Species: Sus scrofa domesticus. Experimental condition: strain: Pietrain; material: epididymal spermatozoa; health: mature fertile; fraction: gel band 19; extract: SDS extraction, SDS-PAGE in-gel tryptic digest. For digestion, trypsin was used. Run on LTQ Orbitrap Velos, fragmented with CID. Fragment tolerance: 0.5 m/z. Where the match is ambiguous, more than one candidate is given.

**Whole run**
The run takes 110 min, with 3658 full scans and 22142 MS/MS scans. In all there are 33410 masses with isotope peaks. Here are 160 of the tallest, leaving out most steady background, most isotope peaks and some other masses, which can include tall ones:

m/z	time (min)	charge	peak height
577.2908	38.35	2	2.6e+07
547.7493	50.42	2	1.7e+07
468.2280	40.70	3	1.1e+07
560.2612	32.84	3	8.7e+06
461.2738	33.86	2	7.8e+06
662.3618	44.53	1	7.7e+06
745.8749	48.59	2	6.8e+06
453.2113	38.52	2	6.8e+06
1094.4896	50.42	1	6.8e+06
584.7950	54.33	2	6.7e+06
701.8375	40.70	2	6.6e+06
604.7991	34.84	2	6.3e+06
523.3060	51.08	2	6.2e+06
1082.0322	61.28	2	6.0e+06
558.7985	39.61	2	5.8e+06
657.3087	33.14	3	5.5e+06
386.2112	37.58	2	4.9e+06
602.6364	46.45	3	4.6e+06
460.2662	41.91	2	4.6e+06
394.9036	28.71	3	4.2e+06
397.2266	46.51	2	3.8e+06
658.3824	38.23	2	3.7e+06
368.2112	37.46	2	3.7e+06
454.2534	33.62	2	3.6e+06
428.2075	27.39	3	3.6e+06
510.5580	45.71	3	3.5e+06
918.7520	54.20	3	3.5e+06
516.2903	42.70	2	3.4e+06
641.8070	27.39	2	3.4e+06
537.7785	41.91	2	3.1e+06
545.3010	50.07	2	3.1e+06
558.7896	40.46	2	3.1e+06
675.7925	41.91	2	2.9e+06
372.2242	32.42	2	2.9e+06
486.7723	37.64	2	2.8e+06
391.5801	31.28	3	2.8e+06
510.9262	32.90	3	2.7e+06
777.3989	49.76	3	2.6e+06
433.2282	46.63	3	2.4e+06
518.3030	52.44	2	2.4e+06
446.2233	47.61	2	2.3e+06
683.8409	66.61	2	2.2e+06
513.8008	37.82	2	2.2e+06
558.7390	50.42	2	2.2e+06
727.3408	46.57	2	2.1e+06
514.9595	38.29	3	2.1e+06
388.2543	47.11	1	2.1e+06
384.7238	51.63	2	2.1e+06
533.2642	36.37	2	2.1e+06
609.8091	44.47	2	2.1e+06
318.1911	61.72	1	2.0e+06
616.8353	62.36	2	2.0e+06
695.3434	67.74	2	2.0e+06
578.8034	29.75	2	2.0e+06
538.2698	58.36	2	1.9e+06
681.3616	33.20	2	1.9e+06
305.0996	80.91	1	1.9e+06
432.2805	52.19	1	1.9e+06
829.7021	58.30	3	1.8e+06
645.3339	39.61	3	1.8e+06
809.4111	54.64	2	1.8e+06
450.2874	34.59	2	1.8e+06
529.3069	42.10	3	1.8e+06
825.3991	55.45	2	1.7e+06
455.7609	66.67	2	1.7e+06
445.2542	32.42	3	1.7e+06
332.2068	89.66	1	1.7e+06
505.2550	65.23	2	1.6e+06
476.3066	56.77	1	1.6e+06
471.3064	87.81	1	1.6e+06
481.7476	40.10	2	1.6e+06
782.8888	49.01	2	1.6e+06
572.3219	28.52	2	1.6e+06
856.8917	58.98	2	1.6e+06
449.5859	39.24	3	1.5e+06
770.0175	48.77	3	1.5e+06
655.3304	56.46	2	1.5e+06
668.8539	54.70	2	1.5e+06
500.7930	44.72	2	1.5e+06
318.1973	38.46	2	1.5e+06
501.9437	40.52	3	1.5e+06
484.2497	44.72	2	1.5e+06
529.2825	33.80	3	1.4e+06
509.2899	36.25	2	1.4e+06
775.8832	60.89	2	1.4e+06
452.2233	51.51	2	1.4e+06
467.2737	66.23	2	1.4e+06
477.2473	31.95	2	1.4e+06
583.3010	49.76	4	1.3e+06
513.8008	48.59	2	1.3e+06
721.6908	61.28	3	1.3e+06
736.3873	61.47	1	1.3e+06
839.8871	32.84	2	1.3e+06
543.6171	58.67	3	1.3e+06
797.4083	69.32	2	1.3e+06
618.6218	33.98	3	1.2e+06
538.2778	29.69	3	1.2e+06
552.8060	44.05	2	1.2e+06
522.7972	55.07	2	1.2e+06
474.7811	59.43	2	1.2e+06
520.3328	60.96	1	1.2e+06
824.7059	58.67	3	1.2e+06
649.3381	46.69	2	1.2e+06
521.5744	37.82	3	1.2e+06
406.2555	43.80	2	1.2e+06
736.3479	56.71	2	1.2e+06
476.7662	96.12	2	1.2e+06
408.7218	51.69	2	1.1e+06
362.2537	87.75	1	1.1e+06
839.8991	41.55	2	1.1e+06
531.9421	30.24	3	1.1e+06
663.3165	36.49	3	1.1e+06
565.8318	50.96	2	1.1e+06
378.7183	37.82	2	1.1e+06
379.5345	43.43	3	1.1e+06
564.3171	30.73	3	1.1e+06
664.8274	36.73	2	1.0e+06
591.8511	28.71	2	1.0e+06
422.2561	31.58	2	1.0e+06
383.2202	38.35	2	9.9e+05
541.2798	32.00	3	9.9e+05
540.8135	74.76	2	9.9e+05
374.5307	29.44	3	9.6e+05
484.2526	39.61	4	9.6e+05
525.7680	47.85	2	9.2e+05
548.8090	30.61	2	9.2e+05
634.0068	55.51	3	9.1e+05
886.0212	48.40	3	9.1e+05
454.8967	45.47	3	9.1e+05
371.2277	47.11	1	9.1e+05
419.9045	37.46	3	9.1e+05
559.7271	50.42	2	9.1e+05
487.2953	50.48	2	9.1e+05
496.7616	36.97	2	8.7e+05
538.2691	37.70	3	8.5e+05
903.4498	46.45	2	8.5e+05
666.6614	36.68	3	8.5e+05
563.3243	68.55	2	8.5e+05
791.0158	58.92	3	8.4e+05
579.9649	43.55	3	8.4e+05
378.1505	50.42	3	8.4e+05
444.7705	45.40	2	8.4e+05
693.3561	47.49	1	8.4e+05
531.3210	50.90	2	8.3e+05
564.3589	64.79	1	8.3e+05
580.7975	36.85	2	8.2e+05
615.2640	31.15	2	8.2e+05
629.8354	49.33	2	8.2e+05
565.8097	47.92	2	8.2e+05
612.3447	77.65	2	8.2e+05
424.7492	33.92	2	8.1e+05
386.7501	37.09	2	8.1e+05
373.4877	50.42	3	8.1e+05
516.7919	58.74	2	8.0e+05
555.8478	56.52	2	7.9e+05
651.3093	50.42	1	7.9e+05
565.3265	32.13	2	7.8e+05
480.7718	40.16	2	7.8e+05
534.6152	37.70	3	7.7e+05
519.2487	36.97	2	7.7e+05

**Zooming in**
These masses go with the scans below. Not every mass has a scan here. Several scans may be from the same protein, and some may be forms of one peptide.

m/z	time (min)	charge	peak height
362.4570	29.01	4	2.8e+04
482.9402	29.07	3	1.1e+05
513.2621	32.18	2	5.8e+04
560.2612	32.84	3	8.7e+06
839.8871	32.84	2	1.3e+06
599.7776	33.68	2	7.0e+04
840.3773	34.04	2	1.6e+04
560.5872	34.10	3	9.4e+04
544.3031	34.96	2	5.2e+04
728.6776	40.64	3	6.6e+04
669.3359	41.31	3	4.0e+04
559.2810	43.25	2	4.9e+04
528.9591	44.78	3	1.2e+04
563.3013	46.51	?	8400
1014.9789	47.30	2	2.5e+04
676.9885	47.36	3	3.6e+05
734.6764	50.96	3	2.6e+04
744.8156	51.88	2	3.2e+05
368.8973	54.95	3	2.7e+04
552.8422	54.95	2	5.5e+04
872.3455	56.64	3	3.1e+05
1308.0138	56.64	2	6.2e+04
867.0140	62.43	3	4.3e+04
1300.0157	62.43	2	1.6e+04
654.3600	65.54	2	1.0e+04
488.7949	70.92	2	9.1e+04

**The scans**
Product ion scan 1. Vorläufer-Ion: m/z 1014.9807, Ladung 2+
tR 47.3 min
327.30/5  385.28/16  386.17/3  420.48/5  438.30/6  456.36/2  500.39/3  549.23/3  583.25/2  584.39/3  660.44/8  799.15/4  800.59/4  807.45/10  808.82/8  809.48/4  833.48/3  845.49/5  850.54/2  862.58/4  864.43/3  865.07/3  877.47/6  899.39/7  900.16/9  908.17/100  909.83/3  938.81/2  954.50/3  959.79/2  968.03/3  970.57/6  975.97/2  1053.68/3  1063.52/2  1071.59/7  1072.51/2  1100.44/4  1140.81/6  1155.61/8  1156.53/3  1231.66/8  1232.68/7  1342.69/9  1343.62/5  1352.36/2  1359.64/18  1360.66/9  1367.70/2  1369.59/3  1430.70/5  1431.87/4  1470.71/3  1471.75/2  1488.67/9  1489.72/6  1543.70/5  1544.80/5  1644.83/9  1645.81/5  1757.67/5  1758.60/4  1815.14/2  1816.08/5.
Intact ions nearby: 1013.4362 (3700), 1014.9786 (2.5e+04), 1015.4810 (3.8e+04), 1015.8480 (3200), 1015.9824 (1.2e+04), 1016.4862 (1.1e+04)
Fragment annotation: 500.39 y4; 660.44 y5 +C(+57.02); 807.45 y6 +F; 970.57 y7 +Y; 1071.59 y8 +T; 1231.66 y9 +C(+57.02); 1359.64 y10 +Q; 1488.67 y11 +E; 908.17 y14^2 +PTK; 1369.59 b11; 1644.83 b13 +C(+57.02)D; 1053.68 y8-H2O; 1342.69 y10-NH3; 1470.71 y11-H2O; 385.28 y3 or a4; 1072.51 y8 isotope; 1232.68 y9 isotope; 1343.62 y10-NH3 isotope; 1360.66 y10 isotope; 1489.72 y11 isotope; 1645.81 b13 isotope
Rank 1: TIPTKEQC(+57.02)TYFC(+57.02)DLPR (99%)
Source protein: WAP domain-containing protein (WFDC10AL, A0A8D0J2P9)

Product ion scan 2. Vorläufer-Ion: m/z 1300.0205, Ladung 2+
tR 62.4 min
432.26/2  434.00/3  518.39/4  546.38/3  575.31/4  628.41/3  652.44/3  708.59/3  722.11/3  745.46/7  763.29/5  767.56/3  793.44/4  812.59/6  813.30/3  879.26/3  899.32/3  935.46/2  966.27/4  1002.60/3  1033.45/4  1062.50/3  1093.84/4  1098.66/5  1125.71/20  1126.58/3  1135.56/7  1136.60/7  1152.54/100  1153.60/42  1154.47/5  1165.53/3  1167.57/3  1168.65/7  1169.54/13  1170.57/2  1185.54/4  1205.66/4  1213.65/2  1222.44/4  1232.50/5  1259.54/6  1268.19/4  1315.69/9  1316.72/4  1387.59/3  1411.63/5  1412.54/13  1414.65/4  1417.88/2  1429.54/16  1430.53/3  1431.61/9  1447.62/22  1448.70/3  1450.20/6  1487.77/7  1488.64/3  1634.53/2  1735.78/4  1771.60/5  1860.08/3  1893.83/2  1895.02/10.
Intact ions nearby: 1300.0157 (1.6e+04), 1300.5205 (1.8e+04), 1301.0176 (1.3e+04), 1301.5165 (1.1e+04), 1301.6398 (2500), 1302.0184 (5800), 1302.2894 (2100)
Fragment annotation: 652.44 y5; 812.59 y6 +C(+57.02); 1152.54 y9 +PNE; 1315.69 y10 +Y; 1487.77 y12 +AT; 1893.83 y16; 1125.71 y19^2 +PVC(+57.02); 546.38 b5; 763.29 b7 +C(+57.02)G; 1447.62 b13; 1135.56 y9-NH3; 745.46 b7-H2O; 1165.53 b11-H2O; 1429.54 b13-H2O; 518.39 a5; 1153.60 y9 isotope; 1316.72 y10 isotope; 1430.53 b13-H2O isotope; 1448.70 b13 isotope; 1488.64 y12 isotope
Rank 1: DFSPVC(+57.02)GSDM(+15.99)ATYPNEC(+57.02)TLC(+57.02)MK (99%)
Source protein: Serine protease inhibitor Kazal-type 1 (SPINK2, A0A4X1TSF7)

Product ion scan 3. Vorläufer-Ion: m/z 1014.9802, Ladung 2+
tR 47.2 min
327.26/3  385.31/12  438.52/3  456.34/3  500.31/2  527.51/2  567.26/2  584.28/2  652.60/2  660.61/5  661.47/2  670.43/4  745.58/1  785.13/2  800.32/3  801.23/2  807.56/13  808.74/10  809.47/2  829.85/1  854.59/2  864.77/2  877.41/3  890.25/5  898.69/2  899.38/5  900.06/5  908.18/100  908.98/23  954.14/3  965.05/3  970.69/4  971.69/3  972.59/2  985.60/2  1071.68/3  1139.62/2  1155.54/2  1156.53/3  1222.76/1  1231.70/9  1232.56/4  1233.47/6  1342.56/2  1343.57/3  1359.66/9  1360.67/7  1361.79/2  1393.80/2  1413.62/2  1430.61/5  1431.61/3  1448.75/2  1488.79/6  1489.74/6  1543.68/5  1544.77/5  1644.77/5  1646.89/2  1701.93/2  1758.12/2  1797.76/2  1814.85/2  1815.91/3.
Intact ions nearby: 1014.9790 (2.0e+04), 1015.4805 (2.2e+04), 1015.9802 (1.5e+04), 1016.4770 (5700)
Same precursor as scan 1 and at about the same time. Recurring here: scan 1's y5, y6, y7, y8, y9, y10, y11 and y14^2.
Fragment annotation: 660.61 y5; 807.56 y6 +F; 970.69 y7 +Y; 1071.68 y8 +T; 1231.70 y9 +C(+57.02); 1359.66 y10 +Q; 1488.79 y11 +E; 908.18 y14^2 +PTK; 670.43 b6; 1222.76 b10; 1644.77 b13 +FC(+57.02)D; 1342.56 y10-NH3; 652.60 b6-H2O; 385.31 y3 or a4; 661.47 y5 isotope; 971.69 y7 isotope; 1232.56 y9 isotope; 1360.67 y10 isotope; 1489.74 y11 isotope
Rank 1: TIPTKEQC(+57.02)TYFC(+57.02)DLPR (99%)
Source protein: WAP domain-containing protein (WFDC10AL, A0A8D0J2P9)

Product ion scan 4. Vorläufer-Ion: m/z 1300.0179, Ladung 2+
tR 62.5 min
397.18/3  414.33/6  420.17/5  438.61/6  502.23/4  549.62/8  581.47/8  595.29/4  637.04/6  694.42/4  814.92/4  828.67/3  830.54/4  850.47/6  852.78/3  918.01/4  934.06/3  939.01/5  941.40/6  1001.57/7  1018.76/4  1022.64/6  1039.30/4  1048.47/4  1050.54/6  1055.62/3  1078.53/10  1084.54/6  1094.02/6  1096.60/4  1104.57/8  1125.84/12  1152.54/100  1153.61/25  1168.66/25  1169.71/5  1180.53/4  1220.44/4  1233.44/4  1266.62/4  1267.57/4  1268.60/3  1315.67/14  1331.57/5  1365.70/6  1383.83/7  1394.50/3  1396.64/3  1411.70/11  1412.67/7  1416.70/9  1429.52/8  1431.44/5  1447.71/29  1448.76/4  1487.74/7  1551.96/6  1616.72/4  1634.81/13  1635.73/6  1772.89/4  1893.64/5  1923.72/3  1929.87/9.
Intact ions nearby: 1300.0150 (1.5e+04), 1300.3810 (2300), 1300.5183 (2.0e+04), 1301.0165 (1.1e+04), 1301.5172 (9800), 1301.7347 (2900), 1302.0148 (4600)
Same precursor as scan 2 and at about the same time. Recurring here: that scan's b13, y9, y10, y12 and y19^2.
Fragment annotation: 941.40 y7; 1055.62 y8 +N; 1152.54 y9 +P; 1315.67 y10 +Y; 1416.70 y11 +T; 1487.74 y12 +A; 1634.81 y13 +M(+15.99); 1125.84 y19^2; 850.47 b8; 1447.71 b13; 1616.72 y13-H2O; 1266.62 b12-H2O; 1929.87 b17-H2O; 1084.54 a10; 1153.61 y9 isotope; 1448.76 b13 isotope; 1635.73 y13 isotope
Rank 1: DFSPVC(+57.02)GSDM(+15.99)ATYPNEC(+57.02)TLC(+57.02)MK (99%)
Source protein: Serine protease inhibitor Kazal-type 1 (SPINK2, A0A4X1TSF7)

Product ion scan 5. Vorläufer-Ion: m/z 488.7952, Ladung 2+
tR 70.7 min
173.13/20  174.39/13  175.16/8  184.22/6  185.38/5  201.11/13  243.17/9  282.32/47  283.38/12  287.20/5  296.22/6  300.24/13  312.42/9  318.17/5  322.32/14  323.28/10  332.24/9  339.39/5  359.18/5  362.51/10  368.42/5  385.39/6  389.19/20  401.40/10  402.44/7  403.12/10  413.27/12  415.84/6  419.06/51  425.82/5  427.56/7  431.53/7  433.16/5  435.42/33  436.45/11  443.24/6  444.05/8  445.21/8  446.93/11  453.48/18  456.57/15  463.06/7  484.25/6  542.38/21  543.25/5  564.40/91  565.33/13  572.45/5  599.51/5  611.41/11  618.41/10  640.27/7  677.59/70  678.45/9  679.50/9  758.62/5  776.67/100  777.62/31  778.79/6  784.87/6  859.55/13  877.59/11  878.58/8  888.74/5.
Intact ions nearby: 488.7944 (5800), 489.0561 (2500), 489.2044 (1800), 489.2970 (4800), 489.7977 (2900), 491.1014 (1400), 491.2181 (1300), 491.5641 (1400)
Fragment annotation: 322.32 y2 +FR; 435.42 y3 +L; 564.40 y4 +E; 677.59 y5 +L; 339.39 y5^2; 776.67 y6 +V; 877.59 y7 +T; 201.11 b2 +VT; 300.24 b3 +V; 413.27 b4 +L; 542.38 b5 +E; 758.62 y6-H2O; 859.55 y7-H2O; 282.32 b3-H2O; 173.13 a2; 385.39 a4; 436.45 y3 isotope; 543.25 b5 isotope; 565.33 y4 isotope; 678.45 y5 isotope; 777.62 y6 isotope; 878.58 y7 isotope
Rank 1: VTVLELFR (99%)
Source protein: Solute carrier family 2, facilitated glucose transporter member 3 (SLC2A3, O62787)

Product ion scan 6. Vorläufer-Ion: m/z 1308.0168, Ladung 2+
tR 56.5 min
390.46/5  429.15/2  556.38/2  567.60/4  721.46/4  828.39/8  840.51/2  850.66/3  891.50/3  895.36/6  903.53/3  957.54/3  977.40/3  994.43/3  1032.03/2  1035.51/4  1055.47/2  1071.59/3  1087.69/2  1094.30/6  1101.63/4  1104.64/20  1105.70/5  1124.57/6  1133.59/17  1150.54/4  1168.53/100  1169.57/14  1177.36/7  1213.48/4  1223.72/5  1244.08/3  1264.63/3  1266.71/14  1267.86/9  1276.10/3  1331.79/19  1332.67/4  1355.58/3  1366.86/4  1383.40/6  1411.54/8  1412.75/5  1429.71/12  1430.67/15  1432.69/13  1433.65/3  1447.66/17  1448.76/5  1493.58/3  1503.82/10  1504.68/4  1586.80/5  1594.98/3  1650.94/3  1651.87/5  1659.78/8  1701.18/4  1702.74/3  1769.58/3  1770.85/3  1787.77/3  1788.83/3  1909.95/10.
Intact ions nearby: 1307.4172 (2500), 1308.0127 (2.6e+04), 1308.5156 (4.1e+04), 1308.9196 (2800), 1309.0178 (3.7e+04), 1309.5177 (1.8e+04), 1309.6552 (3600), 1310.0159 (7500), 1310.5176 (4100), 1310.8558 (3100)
Against scan 2, this peptide measures about 15.99 Da heavier. Recurring here: scan 2's b13. Moved by the same mass: that scan's y6 to 828.39, y9 to 1168.53, y10 to 1331.79, y12 to 1503.82, y16 to 1909.95.
Fragment annotation: 567.60 y4; 828.39 y6 +C(+57.02)T; 957.54 y7 +E; 1071.59 y8 +N; 1168.53 y9 +P; 1331.79 y10 +Y; 1432.69 y11 +T; 1503.82 y12 +A; 1650.94 y13 +M(+15.99); 1909.95 y16 +GSD; 1035.51 y17^2 +C(+57.02); 1133.59 y19^2 +PV; 1177.36 y20^2 +S; 1447.66 b13; 1787.77 b16 +PNE; 1150.54 y9-H2O; 429.15 b4-H2O; 1266.71 b12-H2O; 1429.71 b13-H2O; 1430.67 b13-NH3; 1770.85 b16-NH3; 1169.57 y9 isotope; 1267.86 b12-H2O isotope; 1332.67 y10 isotope; 1433.65 y11 isotope; 1448.76 b13 isotope; 1504.68 y12 isotope; 1788.83 b16 isotope
Rank 1: DFSPVC(+57.02)GSDM(+15.99)ATYPNEC(+57.02)TLC(+57.02)M(+15.99)K (99%)
Source protein: Serine protease inhibitor Kazal-type 1 (SPINK2, A0A4X1TSF7)

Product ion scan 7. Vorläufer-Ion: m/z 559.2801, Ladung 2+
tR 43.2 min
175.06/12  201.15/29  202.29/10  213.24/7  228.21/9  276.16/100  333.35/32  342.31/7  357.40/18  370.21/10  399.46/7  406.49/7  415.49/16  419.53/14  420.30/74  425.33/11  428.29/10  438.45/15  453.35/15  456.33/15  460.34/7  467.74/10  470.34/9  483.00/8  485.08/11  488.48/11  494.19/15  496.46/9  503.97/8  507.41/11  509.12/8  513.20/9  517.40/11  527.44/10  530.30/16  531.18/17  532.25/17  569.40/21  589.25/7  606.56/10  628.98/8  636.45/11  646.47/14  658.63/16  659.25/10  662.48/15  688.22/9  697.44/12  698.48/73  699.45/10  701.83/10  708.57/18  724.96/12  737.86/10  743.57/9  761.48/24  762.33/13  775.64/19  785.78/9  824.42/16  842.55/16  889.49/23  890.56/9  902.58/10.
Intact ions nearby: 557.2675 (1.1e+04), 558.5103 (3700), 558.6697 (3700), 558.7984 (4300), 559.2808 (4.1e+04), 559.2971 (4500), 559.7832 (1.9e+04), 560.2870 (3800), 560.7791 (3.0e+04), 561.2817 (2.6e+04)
Fragment annotation: 276.16 y2 +PC(+57.02); 333.35 y3 +G; 420.30 y4 +S; 662.48 y6 +IQ(+0.98); 761.48 y7 +V; 889.49 y8 +K; 357.40 b3 +DIK; 456.33 b4 +V; 569.40 b5 +I; 698.48 b6 +Q(+0.98); 842.55 b8 +SG; 438.45 b4-H2O; 201.15 a2; 428.29 a4; 699.45 b6 isotope; 762.33 y7 isotope; 890.56 y8 isotope
Rank 1: DIKVIQ(+0.98)SGPC(+57.02) (98%)
Source protein: Serine protease inhibitor Kazal-type 1 (SPINK2, A0A4X1TSF7)

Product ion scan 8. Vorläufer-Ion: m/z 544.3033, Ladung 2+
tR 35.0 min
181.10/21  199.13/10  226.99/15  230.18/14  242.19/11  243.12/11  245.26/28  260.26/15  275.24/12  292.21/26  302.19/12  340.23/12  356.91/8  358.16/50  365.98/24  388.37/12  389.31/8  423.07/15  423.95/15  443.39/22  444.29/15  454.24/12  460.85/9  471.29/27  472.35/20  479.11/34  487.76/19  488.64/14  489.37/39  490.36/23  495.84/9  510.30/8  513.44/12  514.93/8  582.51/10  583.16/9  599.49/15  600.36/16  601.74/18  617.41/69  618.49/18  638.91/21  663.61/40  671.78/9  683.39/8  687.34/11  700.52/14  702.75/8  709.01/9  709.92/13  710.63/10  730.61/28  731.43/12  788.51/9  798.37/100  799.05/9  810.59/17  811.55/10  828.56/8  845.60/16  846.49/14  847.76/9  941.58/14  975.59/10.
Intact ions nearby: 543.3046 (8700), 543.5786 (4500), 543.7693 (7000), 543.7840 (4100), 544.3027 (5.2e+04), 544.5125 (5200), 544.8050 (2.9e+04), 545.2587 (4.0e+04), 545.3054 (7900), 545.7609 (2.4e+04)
Fragment annotation: 260.26 y2 +IK; 388.37 y3 +K; 489.37 y4 +T; 245.26 y4^2; 617.41 y5 +Q; 730.61 y6 +I; 365.98 y6^2; 845.60 y7 +D; 243.12 b2 +(+42.01)-AE; 358.16 b3 +D; 471.29 b4 +I; 941.58 b8; 242.19 y2-H2O; 356.91 y6-H2O^2; 340.23 b3-H2O; 683.39 b6-NH3; 828.56 b7 or y7-NH3; 618.49 y5 isotope; 731.43 y6 isotope
Rank 1: (+42.01)-AEDIQTKIK (99%)
Source protein: Cytochrome c oxidase subunit (COX6B, A1XQT1)

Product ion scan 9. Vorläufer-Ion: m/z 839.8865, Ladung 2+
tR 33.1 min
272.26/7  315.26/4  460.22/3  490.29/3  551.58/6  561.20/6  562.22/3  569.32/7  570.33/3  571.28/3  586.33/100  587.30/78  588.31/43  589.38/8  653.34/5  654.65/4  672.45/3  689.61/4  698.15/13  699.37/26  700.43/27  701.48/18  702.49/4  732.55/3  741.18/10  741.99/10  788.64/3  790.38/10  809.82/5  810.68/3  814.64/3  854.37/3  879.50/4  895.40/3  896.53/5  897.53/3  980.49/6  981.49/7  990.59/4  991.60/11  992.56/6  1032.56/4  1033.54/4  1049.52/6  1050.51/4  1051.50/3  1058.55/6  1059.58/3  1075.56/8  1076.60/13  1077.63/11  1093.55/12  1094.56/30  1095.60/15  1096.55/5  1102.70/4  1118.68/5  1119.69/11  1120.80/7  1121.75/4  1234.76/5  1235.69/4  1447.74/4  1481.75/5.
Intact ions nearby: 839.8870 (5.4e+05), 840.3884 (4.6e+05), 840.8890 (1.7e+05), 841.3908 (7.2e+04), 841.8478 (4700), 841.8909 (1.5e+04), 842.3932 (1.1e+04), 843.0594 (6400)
Fragment annotation: 272.26 y2 +PR; 586.33 y5 +PGC(+57.02); 699.37 y6 +L; 990.59 y8 +YK; 1118.68 y9 +Q; 741.18 y12^2 +SC(+57.02)D; 561.20 b5; 980.49 b8 +QYK; 1093.55 b9 +L; 569.32 y5-NH3; 1075.56 b9-H2O; 1076.60 b9-NH3; 562.22 b5 isotope; 570.33 y5-NH3 isotope
Rank 1: TPSC(+57.02)DQYKLPGC(+57.02)PR (90%)
Source protein: Serine protease inhibitor Kazal-type 1 (SPINK2, A0A4X1TSF7)

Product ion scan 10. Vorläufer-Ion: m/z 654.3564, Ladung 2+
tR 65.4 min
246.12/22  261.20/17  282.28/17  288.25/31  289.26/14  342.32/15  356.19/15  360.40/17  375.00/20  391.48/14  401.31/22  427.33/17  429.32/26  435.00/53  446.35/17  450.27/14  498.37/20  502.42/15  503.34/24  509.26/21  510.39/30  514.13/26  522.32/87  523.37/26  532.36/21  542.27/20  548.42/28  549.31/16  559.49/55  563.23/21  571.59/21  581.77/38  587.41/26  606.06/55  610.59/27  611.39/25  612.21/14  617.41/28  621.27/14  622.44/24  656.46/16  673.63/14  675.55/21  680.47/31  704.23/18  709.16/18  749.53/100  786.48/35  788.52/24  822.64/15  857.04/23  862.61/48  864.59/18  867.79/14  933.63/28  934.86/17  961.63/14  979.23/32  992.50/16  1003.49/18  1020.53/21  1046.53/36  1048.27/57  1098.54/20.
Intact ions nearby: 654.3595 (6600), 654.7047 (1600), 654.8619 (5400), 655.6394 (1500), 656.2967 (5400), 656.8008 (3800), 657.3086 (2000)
Fragment annotation: 288.25 y2 +IR; 522.32 y4 +SM(+15.99); 749.53 y6 +NL; 862.61 y7 +L; 933.63 y8 +A; 261.20 b2 +FL; 446.35 b4 +NA; 559.49 b5 +L; 786.48 b7 +NL; 1020.53 b9 +SM(+15.99); 617.41 y5-H2O; 429.32 b4-NH3; 656.46 b6-NH3; 523.37 y4 isotope
Rank 1: FLNALNLSM(+15.99)IR (90%)
Source protein: 3-hydroxyisobutyryl-CoA hydrolase (HIBCH, A0A4X1TIY1)

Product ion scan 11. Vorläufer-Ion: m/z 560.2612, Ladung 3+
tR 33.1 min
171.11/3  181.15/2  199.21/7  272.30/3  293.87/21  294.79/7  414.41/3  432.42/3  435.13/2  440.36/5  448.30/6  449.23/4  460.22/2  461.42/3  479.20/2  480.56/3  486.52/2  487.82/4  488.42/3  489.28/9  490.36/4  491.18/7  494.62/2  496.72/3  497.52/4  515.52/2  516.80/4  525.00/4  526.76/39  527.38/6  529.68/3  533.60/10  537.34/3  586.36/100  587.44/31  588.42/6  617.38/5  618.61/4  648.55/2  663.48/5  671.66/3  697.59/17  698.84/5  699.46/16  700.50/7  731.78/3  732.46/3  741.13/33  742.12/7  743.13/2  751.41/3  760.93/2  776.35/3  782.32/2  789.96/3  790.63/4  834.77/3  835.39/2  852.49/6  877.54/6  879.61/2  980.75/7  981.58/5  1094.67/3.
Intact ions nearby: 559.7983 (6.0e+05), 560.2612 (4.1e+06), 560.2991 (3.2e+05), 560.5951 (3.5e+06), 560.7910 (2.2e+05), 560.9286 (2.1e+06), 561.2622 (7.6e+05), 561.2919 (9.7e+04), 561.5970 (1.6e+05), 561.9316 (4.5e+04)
Same neutral mass as scan 9, at another charge and at about the same time. Shared peaks include that scan's y2, y5, y6 and y12^2.
Fragment annotation: 272.30 y2 +PR; 432.42 y3 +C(+57.02); 489.28 y4 +G; 586.36 y5 +P; 293.87 y5^2; 699.46 y6 +L; 617.38 y10^2; 697.59 y11^2 +C(+57.02); 741.13 y12^2 +S; 526.76 y13^3 +P; 199.21 b2 +TP; 852.49 b7; 181.15 b2-H2O; 587.44 y5 isotope; 700.50 y6 isotope
Rank 1: TPSC(+57.02)DQYKLPGC(+57.02)PR (99%)
Source protein: Serine protease inhibitor Kazal-type 1 (SPINK2, A0A4X1TSF7)

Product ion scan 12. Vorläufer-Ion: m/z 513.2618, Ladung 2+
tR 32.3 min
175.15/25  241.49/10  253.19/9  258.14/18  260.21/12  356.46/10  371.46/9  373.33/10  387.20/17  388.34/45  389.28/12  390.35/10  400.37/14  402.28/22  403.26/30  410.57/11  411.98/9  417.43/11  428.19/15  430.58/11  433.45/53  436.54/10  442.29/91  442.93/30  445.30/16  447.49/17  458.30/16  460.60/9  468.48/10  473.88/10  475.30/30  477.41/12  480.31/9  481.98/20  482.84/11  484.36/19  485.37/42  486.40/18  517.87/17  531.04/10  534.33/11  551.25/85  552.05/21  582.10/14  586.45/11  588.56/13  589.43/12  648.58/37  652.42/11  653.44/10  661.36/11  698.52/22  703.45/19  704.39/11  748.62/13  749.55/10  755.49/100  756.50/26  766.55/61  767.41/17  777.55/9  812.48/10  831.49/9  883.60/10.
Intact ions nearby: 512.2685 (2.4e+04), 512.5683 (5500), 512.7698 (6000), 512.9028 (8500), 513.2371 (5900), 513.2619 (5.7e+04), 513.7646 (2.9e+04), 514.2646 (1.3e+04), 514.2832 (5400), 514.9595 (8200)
Fragment annotation: 175.15 y1 +R; 388.34 y3 +NV; 551.25 y4 +Y; 698.52 y5 +F; 755.49 y6 +G; 883.60 y7 +Q; 442.29 y7^2; 475.30 b5; 534.33 y4-NH3; 253.19 b3-H2O; 458.30 b5-NH3; 389.28 y3 isotope; 552.05 y4 isotope; 756.50 y6 isotope
Rank 1: AAQGFYNVR (99%)
Source protein: Serine hydrolase like 2 (SERHL2, A0A4X1W3U6)

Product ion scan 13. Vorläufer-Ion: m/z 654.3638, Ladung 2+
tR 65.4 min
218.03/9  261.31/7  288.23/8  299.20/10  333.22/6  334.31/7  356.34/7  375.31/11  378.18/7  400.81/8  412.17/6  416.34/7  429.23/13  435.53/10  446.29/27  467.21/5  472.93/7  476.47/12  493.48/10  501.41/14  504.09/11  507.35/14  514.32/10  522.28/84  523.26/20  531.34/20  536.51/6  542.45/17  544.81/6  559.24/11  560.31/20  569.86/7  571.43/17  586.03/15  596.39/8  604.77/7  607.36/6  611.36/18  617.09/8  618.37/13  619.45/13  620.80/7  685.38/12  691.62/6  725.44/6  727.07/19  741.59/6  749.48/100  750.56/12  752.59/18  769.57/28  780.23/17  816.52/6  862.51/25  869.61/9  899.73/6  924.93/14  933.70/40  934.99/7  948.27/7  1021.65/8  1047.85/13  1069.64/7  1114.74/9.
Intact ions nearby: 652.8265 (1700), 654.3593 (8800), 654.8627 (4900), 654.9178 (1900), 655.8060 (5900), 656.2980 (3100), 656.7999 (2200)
The same precursor as scan 10 and at about the same time. The peaks in common include scan 10's b2, b4, b5, y2, y4, y6, y7 and y8.
Fragment annotation: 288.23 y2 +IR; 522.28 y4 +SM(+15.99); 749.48 y6 +NL; 862.51 y7 +L; 933.70 y8 +A; 261.31 b2 +FL; 375.31 b3 +N; 446.29 b4 +A; 559.24 b5 +L; 618.37 y5-NH3; 429.23 b4-NH3; 542.45 b5-NH3; 769.57 b7-NH3; 523.26 y4 isotope; 750.56 y6 isotope
Rank 1: FLNALNLSM(+15.99)IR (90%)
Source protein: 3-hydroxyisobutyryl-CoA hydrolase (HIBCH, A0A4X1TIY1)

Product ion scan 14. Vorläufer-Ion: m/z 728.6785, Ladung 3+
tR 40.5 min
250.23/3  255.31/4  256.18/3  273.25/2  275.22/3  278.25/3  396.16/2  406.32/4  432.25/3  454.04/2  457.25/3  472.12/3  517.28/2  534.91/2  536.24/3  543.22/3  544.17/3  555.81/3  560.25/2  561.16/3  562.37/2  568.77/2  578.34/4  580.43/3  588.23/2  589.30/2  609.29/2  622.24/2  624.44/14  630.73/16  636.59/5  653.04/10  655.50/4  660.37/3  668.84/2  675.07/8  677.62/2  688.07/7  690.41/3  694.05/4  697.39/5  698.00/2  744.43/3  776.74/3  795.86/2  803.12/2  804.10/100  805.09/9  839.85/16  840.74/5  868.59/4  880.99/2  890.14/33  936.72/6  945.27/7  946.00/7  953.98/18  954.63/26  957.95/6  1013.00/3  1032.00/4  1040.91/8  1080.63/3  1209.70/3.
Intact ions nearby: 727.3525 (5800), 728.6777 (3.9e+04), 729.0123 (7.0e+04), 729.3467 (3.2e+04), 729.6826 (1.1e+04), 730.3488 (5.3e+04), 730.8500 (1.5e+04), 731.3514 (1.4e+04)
Fragment annotation: 624.44 y10^2; 804.10 y13^2 +PFD; 839.85 y14^2 +A; 890.14 y15^2 +T; 953.98 y16^2 +Q; 278.25 b2 +NY; 406.32 b3 +Q; 578.34 b5 +TA; 250.23 a2; 630.73 y16-H2O^3 or y16-NH3^3
Rank 1: NYQTAPFDSRFPNQNQTR (90%)
Source protein: Cytochrome c oxidase subunit (COX6B, A1XQT1)

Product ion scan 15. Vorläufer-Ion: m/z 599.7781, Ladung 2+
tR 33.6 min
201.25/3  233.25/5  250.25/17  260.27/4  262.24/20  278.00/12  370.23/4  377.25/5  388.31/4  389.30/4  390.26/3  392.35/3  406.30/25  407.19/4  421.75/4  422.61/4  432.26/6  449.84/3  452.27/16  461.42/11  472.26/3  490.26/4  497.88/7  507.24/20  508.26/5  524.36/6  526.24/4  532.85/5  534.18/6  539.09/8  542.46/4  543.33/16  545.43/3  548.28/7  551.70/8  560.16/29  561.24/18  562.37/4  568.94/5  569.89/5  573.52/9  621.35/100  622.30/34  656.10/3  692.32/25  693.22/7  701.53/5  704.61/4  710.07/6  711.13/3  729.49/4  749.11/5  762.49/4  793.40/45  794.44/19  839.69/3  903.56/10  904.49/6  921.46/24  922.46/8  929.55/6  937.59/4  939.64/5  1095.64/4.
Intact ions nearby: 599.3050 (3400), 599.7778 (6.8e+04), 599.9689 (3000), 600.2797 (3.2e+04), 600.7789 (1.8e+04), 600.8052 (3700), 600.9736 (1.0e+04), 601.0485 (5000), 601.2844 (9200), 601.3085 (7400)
Compared with scan 14, the neutral mass is about 985.47 Da lighter. Shared peaks include scan 14's b2 and b3. Moved by the same mass, divided by the ion's charge: scan 14's y16^2 to 461.42 (y8^2 here).
Fragment annotation: 262.24 y2 +SR; 377.25 y3 +D; 524.36 y4 +F; 621.35 y5 +P; 692.32 y6 +A; 793.40 y7 +T; 921.46 y8 +Q; 461.42 y8^2; 278.00 b2 +NY; 406.30 b3 +Q; 507.24 b4 +T; 452.27 y8-H2O^2; 490.26 b4-NH3; 560.16 b5-H2O; 250.25 a2; 407.19 b3 isotope; 508.26 b4 isotope; 622.30 y5 isotope; 693.22 y6 isotope; 794.44 y7 isotope; 922.46 y8 isotope
Rank 1: NYQTAPFDSR (99%)
Source protein: Cytochrome c oxidase subunit (COX6B, A1XQT1)

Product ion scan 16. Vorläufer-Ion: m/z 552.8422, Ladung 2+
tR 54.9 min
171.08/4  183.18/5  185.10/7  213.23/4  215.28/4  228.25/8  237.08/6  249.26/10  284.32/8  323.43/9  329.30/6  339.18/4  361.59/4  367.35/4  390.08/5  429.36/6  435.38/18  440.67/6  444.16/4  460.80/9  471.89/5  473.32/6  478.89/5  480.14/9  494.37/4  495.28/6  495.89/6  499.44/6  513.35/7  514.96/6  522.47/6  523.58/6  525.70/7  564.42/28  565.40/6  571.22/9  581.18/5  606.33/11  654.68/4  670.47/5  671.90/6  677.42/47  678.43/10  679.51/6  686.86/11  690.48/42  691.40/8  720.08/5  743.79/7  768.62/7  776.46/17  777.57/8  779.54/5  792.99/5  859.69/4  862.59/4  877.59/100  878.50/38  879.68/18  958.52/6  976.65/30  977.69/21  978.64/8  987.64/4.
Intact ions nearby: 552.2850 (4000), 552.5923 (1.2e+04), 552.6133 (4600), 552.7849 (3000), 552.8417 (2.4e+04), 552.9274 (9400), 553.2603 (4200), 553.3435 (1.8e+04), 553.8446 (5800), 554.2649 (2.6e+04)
Relative to scan 5, the neutral mass is about 128.09 Da heavier. Shared peaks include scan 5's y3, y4, y5, y6 and y7. Moved by the same mass: that scan's b2 to 329.30 (b3 here), b5 to 670.47 (b6 here).
Fragment annotation: 435.38 y3 +LFR; 564.42 y4 +E; 677.42 y5 +L; 776.46 y6 +V; 877.59 y7 +T; 976.65 y8 +V; 228.25 b2 +KV; 329.30 b3 +T; 670.47 b6 +VLE; 565.40 y4 isotope; 678.43 y5 isotope; 777.57 y6 isotope; 878.50 y7 isotope; 977.69 y8 isotope
Rank 1: KVTVLELFR (99%)
Source protein: Solute carrier family 2, facilitated glucose transporter member 3 (SLC2A3, O62787)

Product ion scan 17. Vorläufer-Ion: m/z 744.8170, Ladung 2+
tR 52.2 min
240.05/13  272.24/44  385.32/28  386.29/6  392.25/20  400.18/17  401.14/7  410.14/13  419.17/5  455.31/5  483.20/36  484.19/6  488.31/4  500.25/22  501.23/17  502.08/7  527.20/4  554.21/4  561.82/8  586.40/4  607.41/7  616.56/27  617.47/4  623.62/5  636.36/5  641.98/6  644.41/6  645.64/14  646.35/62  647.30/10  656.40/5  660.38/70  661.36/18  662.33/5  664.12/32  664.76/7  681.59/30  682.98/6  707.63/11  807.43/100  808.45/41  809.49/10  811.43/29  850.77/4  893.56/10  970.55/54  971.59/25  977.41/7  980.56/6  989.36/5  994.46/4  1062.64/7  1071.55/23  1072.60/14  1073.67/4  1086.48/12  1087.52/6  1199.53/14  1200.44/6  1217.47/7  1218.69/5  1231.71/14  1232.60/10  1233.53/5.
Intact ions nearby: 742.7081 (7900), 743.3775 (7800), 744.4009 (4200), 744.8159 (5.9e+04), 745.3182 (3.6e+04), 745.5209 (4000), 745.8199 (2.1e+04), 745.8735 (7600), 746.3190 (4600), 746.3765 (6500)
Relative to scan 3, the neutral mass is about 540.33 Da lighter. Shared peaks include scan 3's y5, y6, y7, y8 and y9.
Fragment annotation: 272.24 y2 +PR; 385.32 y3 +L; 500.25 y4 +D; 660.38 y5 +C(+57.02); 807.43 y6 +F; 970.55 y7 +Y; 1071.55 y8 +T; 1231.71 y9 +C(+57.02); 616.56 y9^2; 989.36 b7; 1217.47 b9 +DL; 240.05 b2-H2O; 400.18 b3-H2O; 811.43 b6-H2O; 1086.48 b8-H2O; 1199.53 b9-H2O; 386.29 y3 isotope; 661.36 y5 isotope; 808.45 y6 isotope; 971.59 y7 isotope; 1072.60 y8 isotope; 1232.60 y9 isotope
Rank 1: EQC(+57.02)TYFC(+57.02)DLPR (99%)
Source protein: WAP domain-containing protein (WFDC10AL, A0A8D0J2P9)

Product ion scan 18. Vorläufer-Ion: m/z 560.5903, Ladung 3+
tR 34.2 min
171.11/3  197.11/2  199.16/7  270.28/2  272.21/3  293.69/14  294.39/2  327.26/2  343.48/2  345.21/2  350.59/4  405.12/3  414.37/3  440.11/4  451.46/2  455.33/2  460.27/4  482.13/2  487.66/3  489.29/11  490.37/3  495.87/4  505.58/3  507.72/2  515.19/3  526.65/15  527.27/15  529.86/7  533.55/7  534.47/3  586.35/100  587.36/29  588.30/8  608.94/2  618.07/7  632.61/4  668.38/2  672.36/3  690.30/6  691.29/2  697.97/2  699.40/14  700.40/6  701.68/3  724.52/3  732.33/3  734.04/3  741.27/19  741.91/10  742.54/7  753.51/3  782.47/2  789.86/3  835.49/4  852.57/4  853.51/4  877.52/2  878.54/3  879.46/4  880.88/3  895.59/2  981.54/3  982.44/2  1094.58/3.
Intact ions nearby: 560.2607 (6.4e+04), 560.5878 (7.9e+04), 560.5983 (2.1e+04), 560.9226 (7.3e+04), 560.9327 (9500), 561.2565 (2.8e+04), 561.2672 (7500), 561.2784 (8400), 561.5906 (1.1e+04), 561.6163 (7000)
Against scan 11, this peptide measures about 0.99 Da heavier. Recurring here: scan 11's b2, y2, y4, y5, y5^2, y6, y11^2 and y12^2.
Fragment annotation: 272.21 y2 +PR; 489.29 y4 +GC(+57.02); 586.35 y5 +P; 293.69 y5^2; 699.40 y6 +L; 495.87 y8^2 +YK; 697.97 y11^2 +C(+57.02)DQ(+0.98); 741.27 y12^2 +S; 789.86 y13^2 +P; 527.27 y13^3; 199.16 b2 +TP; 690.30 b6; 981.54 b8 +YK; 1094.58 b9 +L; 753.51 b13^2; 490.37 y4 isotope; 587.36 y5 isotope; 691.29 b6 isotope; 700.40 y6 isotope
Rank 1: TPSC(+57.02)DQ(+0.98)YKLPGC(+57.02)PR (98%)
Source protein: Serine protease inhibitor Kazal-type 1 (SPINK2, A0A4X1TSF7)

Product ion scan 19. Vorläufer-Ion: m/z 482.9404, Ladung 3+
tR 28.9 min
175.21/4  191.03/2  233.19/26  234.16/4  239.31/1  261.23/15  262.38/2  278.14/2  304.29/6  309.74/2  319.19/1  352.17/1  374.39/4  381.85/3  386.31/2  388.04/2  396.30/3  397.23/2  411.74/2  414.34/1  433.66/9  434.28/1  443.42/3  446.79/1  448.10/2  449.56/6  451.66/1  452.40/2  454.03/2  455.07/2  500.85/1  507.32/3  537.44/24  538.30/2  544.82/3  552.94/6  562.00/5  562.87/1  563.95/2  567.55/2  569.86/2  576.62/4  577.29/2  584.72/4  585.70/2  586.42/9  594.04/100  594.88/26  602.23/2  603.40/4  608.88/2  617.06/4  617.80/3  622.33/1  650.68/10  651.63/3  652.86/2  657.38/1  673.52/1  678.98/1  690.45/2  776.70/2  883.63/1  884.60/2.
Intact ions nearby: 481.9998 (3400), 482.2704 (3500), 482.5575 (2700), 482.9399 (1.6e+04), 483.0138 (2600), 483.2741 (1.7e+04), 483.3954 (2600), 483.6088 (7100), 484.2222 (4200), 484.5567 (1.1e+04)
Fragment annotation: 175.21 y1 +R; 304.29 y2 +E; 690.45 y5 +KEE; 537.44 y8^2 +INR; 594.04 y9^2 +L; 650.68 y10^2 +L; 261.23 b2 +FL; 374.39 b3 +L; 443.42 b7^2; 233.19 a2
Rank 1: FLLINRKEEER (99%)
Source protein: Solute carrier family 2, facilitated glucose transporter member 3 (SLC2A3, O62787)

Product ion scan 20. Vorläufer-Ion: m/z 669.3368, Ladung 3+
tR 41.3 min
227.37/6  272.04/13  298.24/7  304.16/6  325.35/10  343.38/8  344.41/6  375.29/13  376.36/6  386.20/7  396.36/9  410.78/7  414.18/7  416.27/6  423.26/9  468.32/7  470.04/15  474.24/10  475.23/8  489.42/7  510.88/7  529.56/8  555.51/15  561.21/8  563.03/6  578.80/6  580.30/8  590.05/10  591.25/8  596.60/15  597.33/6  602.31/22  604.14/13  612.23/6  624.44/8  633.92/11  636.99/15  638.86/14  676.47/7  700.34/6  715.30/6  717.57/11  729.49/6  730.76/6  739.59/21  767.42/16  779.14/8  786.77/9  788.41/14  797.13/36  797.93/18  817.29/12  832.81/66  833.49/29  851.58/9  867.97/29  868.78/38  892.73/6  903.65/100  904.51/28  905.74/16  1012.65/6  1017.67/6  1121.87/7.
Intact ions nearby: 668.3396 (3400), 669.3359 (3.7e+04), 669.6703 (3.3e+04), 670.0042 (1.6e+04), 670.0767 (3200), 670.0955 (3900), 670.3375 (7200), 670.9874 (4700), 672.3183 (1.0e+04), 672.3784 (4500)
Fragment annotation: 375.29 y3 +SIR; 474.24 y4 +V; 602.31 y5 +Q; 717.57 y6 +D; 423.26 y7^2 +Q; 1017.67 y9 +GD; 739.59 y13^2; 797.13 y14^2 +D; 832.81 y15^2 +A; 555.51 y15^3; 867.97 y16^2 +A; 903.65 y17^2 +A; 272.04 b3 +SLA; 343.38 b4 +A; 414.18 b5 +A; 676.47 b7 +DF; 700.34 y6-NH3; 386.20 a5
Rank 1: SLAAADFQGKGDQDQVSIR (99%)
Source protein: Golgi associated RAB2 interactor protein-like Rab2B-binding domain-containing protein (A0A4X1TJY4)

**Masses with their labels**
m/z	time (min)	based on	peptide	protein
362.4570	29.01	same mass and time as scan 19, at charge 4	FLLINRKEEER	SLC2A3
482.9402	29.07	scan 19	FLLINRKEEER	SLC2A3
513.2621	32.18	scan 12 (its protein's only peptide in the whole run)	AAQGFYNVR	SERHL2 (rests on one peptide)
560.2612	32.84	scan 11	TPSC(+57.02)DQYKLPGC(+57.02)PR	SPINK2
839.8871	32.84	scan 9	TPSC(+57.02)DQYKLPGC(+57.02)PR	SPINK2
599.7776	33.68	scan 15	NYQTAPFDSR	COX6B
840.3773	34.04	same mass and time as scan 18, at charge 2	TPSC(+57.02)DQ(+0.98)YKLPGC(+57.02)PR	SPINK2
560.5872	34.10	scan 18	TPSC(+57.02)DQ(+0.98)YKLPGC(+57.02)PR	SPINK2
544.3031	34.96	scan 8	(+42.01)-AEDIQTKIK	COX6B
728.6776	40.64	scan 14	NYQTAPFDSRFPNQNQTR	COX6B
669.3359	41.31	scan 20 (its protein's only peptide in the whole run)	SLAAADFQGKGDQDQVSIR	Golgi associated RAB2 interactor protein-like Rab2B-binding domain-containing protein (A0A4X1TJY4) (rests on one peptide)
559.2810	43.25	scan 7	DIKVIQ(+0.98)SGPC(+57.02)	SPINK2
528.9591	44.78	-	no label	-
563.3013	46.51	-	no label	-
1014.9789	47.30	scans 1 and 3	TIPTKEQC(+57.02)TYFC(+57.02)DLPR	WFDC10AL
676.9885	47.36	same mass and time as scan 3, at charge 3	TIPTKEQC(+57.02)TYFC(+57.02)DLPR	WFDC10AL
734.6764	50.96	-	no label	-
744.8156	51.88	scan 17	EQC(+57.02)TYFC(+57.02)DLPR	WFDC10AL
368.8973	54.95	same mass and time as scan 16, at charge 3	KVTVLELFR	SLC2A3
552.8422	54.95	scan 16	KVTVLELFR	SLC2A3
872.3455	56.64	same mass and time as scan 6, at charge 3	DFSPVC(+57.02)GSDM(+15.99)ATYPNEC(+57.02)TLC(+57.02)M(+15.99)K	SPINK2
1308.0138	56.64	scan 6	DFSPVC(+57.02)GSDM(+15.99)ATYPNEC(+57.02)TLC(+57.02)M(+15.99)K	SPINK2
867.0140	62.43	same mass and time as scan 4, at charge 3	DFSPVC(+57.02)GSDM(+15.99)ATYPNEC(+57.02)TLC(+57.02)MK	SPINK2
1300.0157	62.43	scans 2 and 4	DFSPVC(+57.02)GSDM(+15.99)ATYPNEC(+57.02)TLC(+57.02)MK	SPINK2
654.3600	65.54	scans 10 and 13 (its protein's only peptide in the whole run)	FLNALNLSM(+15.99)IR	HIBCH (rests on one peptide)
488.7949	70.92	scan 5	VTVLELFR	SLC2A3

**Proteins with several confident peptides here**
- Scans 1, 3 and 17: 2 peptides of WAP domain-containing protein (WFDC10AL, A0A8D0J2P9). These scans cover residues 48-63 of its 108 residues.
- Scans 2, 4, 6, 7, 9, 11 and 18: 3 peptides of Serine protease inhibitor Kazal-type 1 (SPINK2, A0A4X1TSF7). These scans cover residues 34-69 and 76-85 of its 85 residues.
- Scans 5, 16 and 19: 3 peptides of Solute carrier family 2, facilitated glucose transporter member 3 (SLC2A3, O62787). These scans cover residues 211-221 and 254-262 of its 493 residues.
- Scans 8, 14 and 15: 3 peptides of Cytochrome c oxidase subunit (COX6B, A1XQT1). These scans cover residues 2-28 of its 86 residues.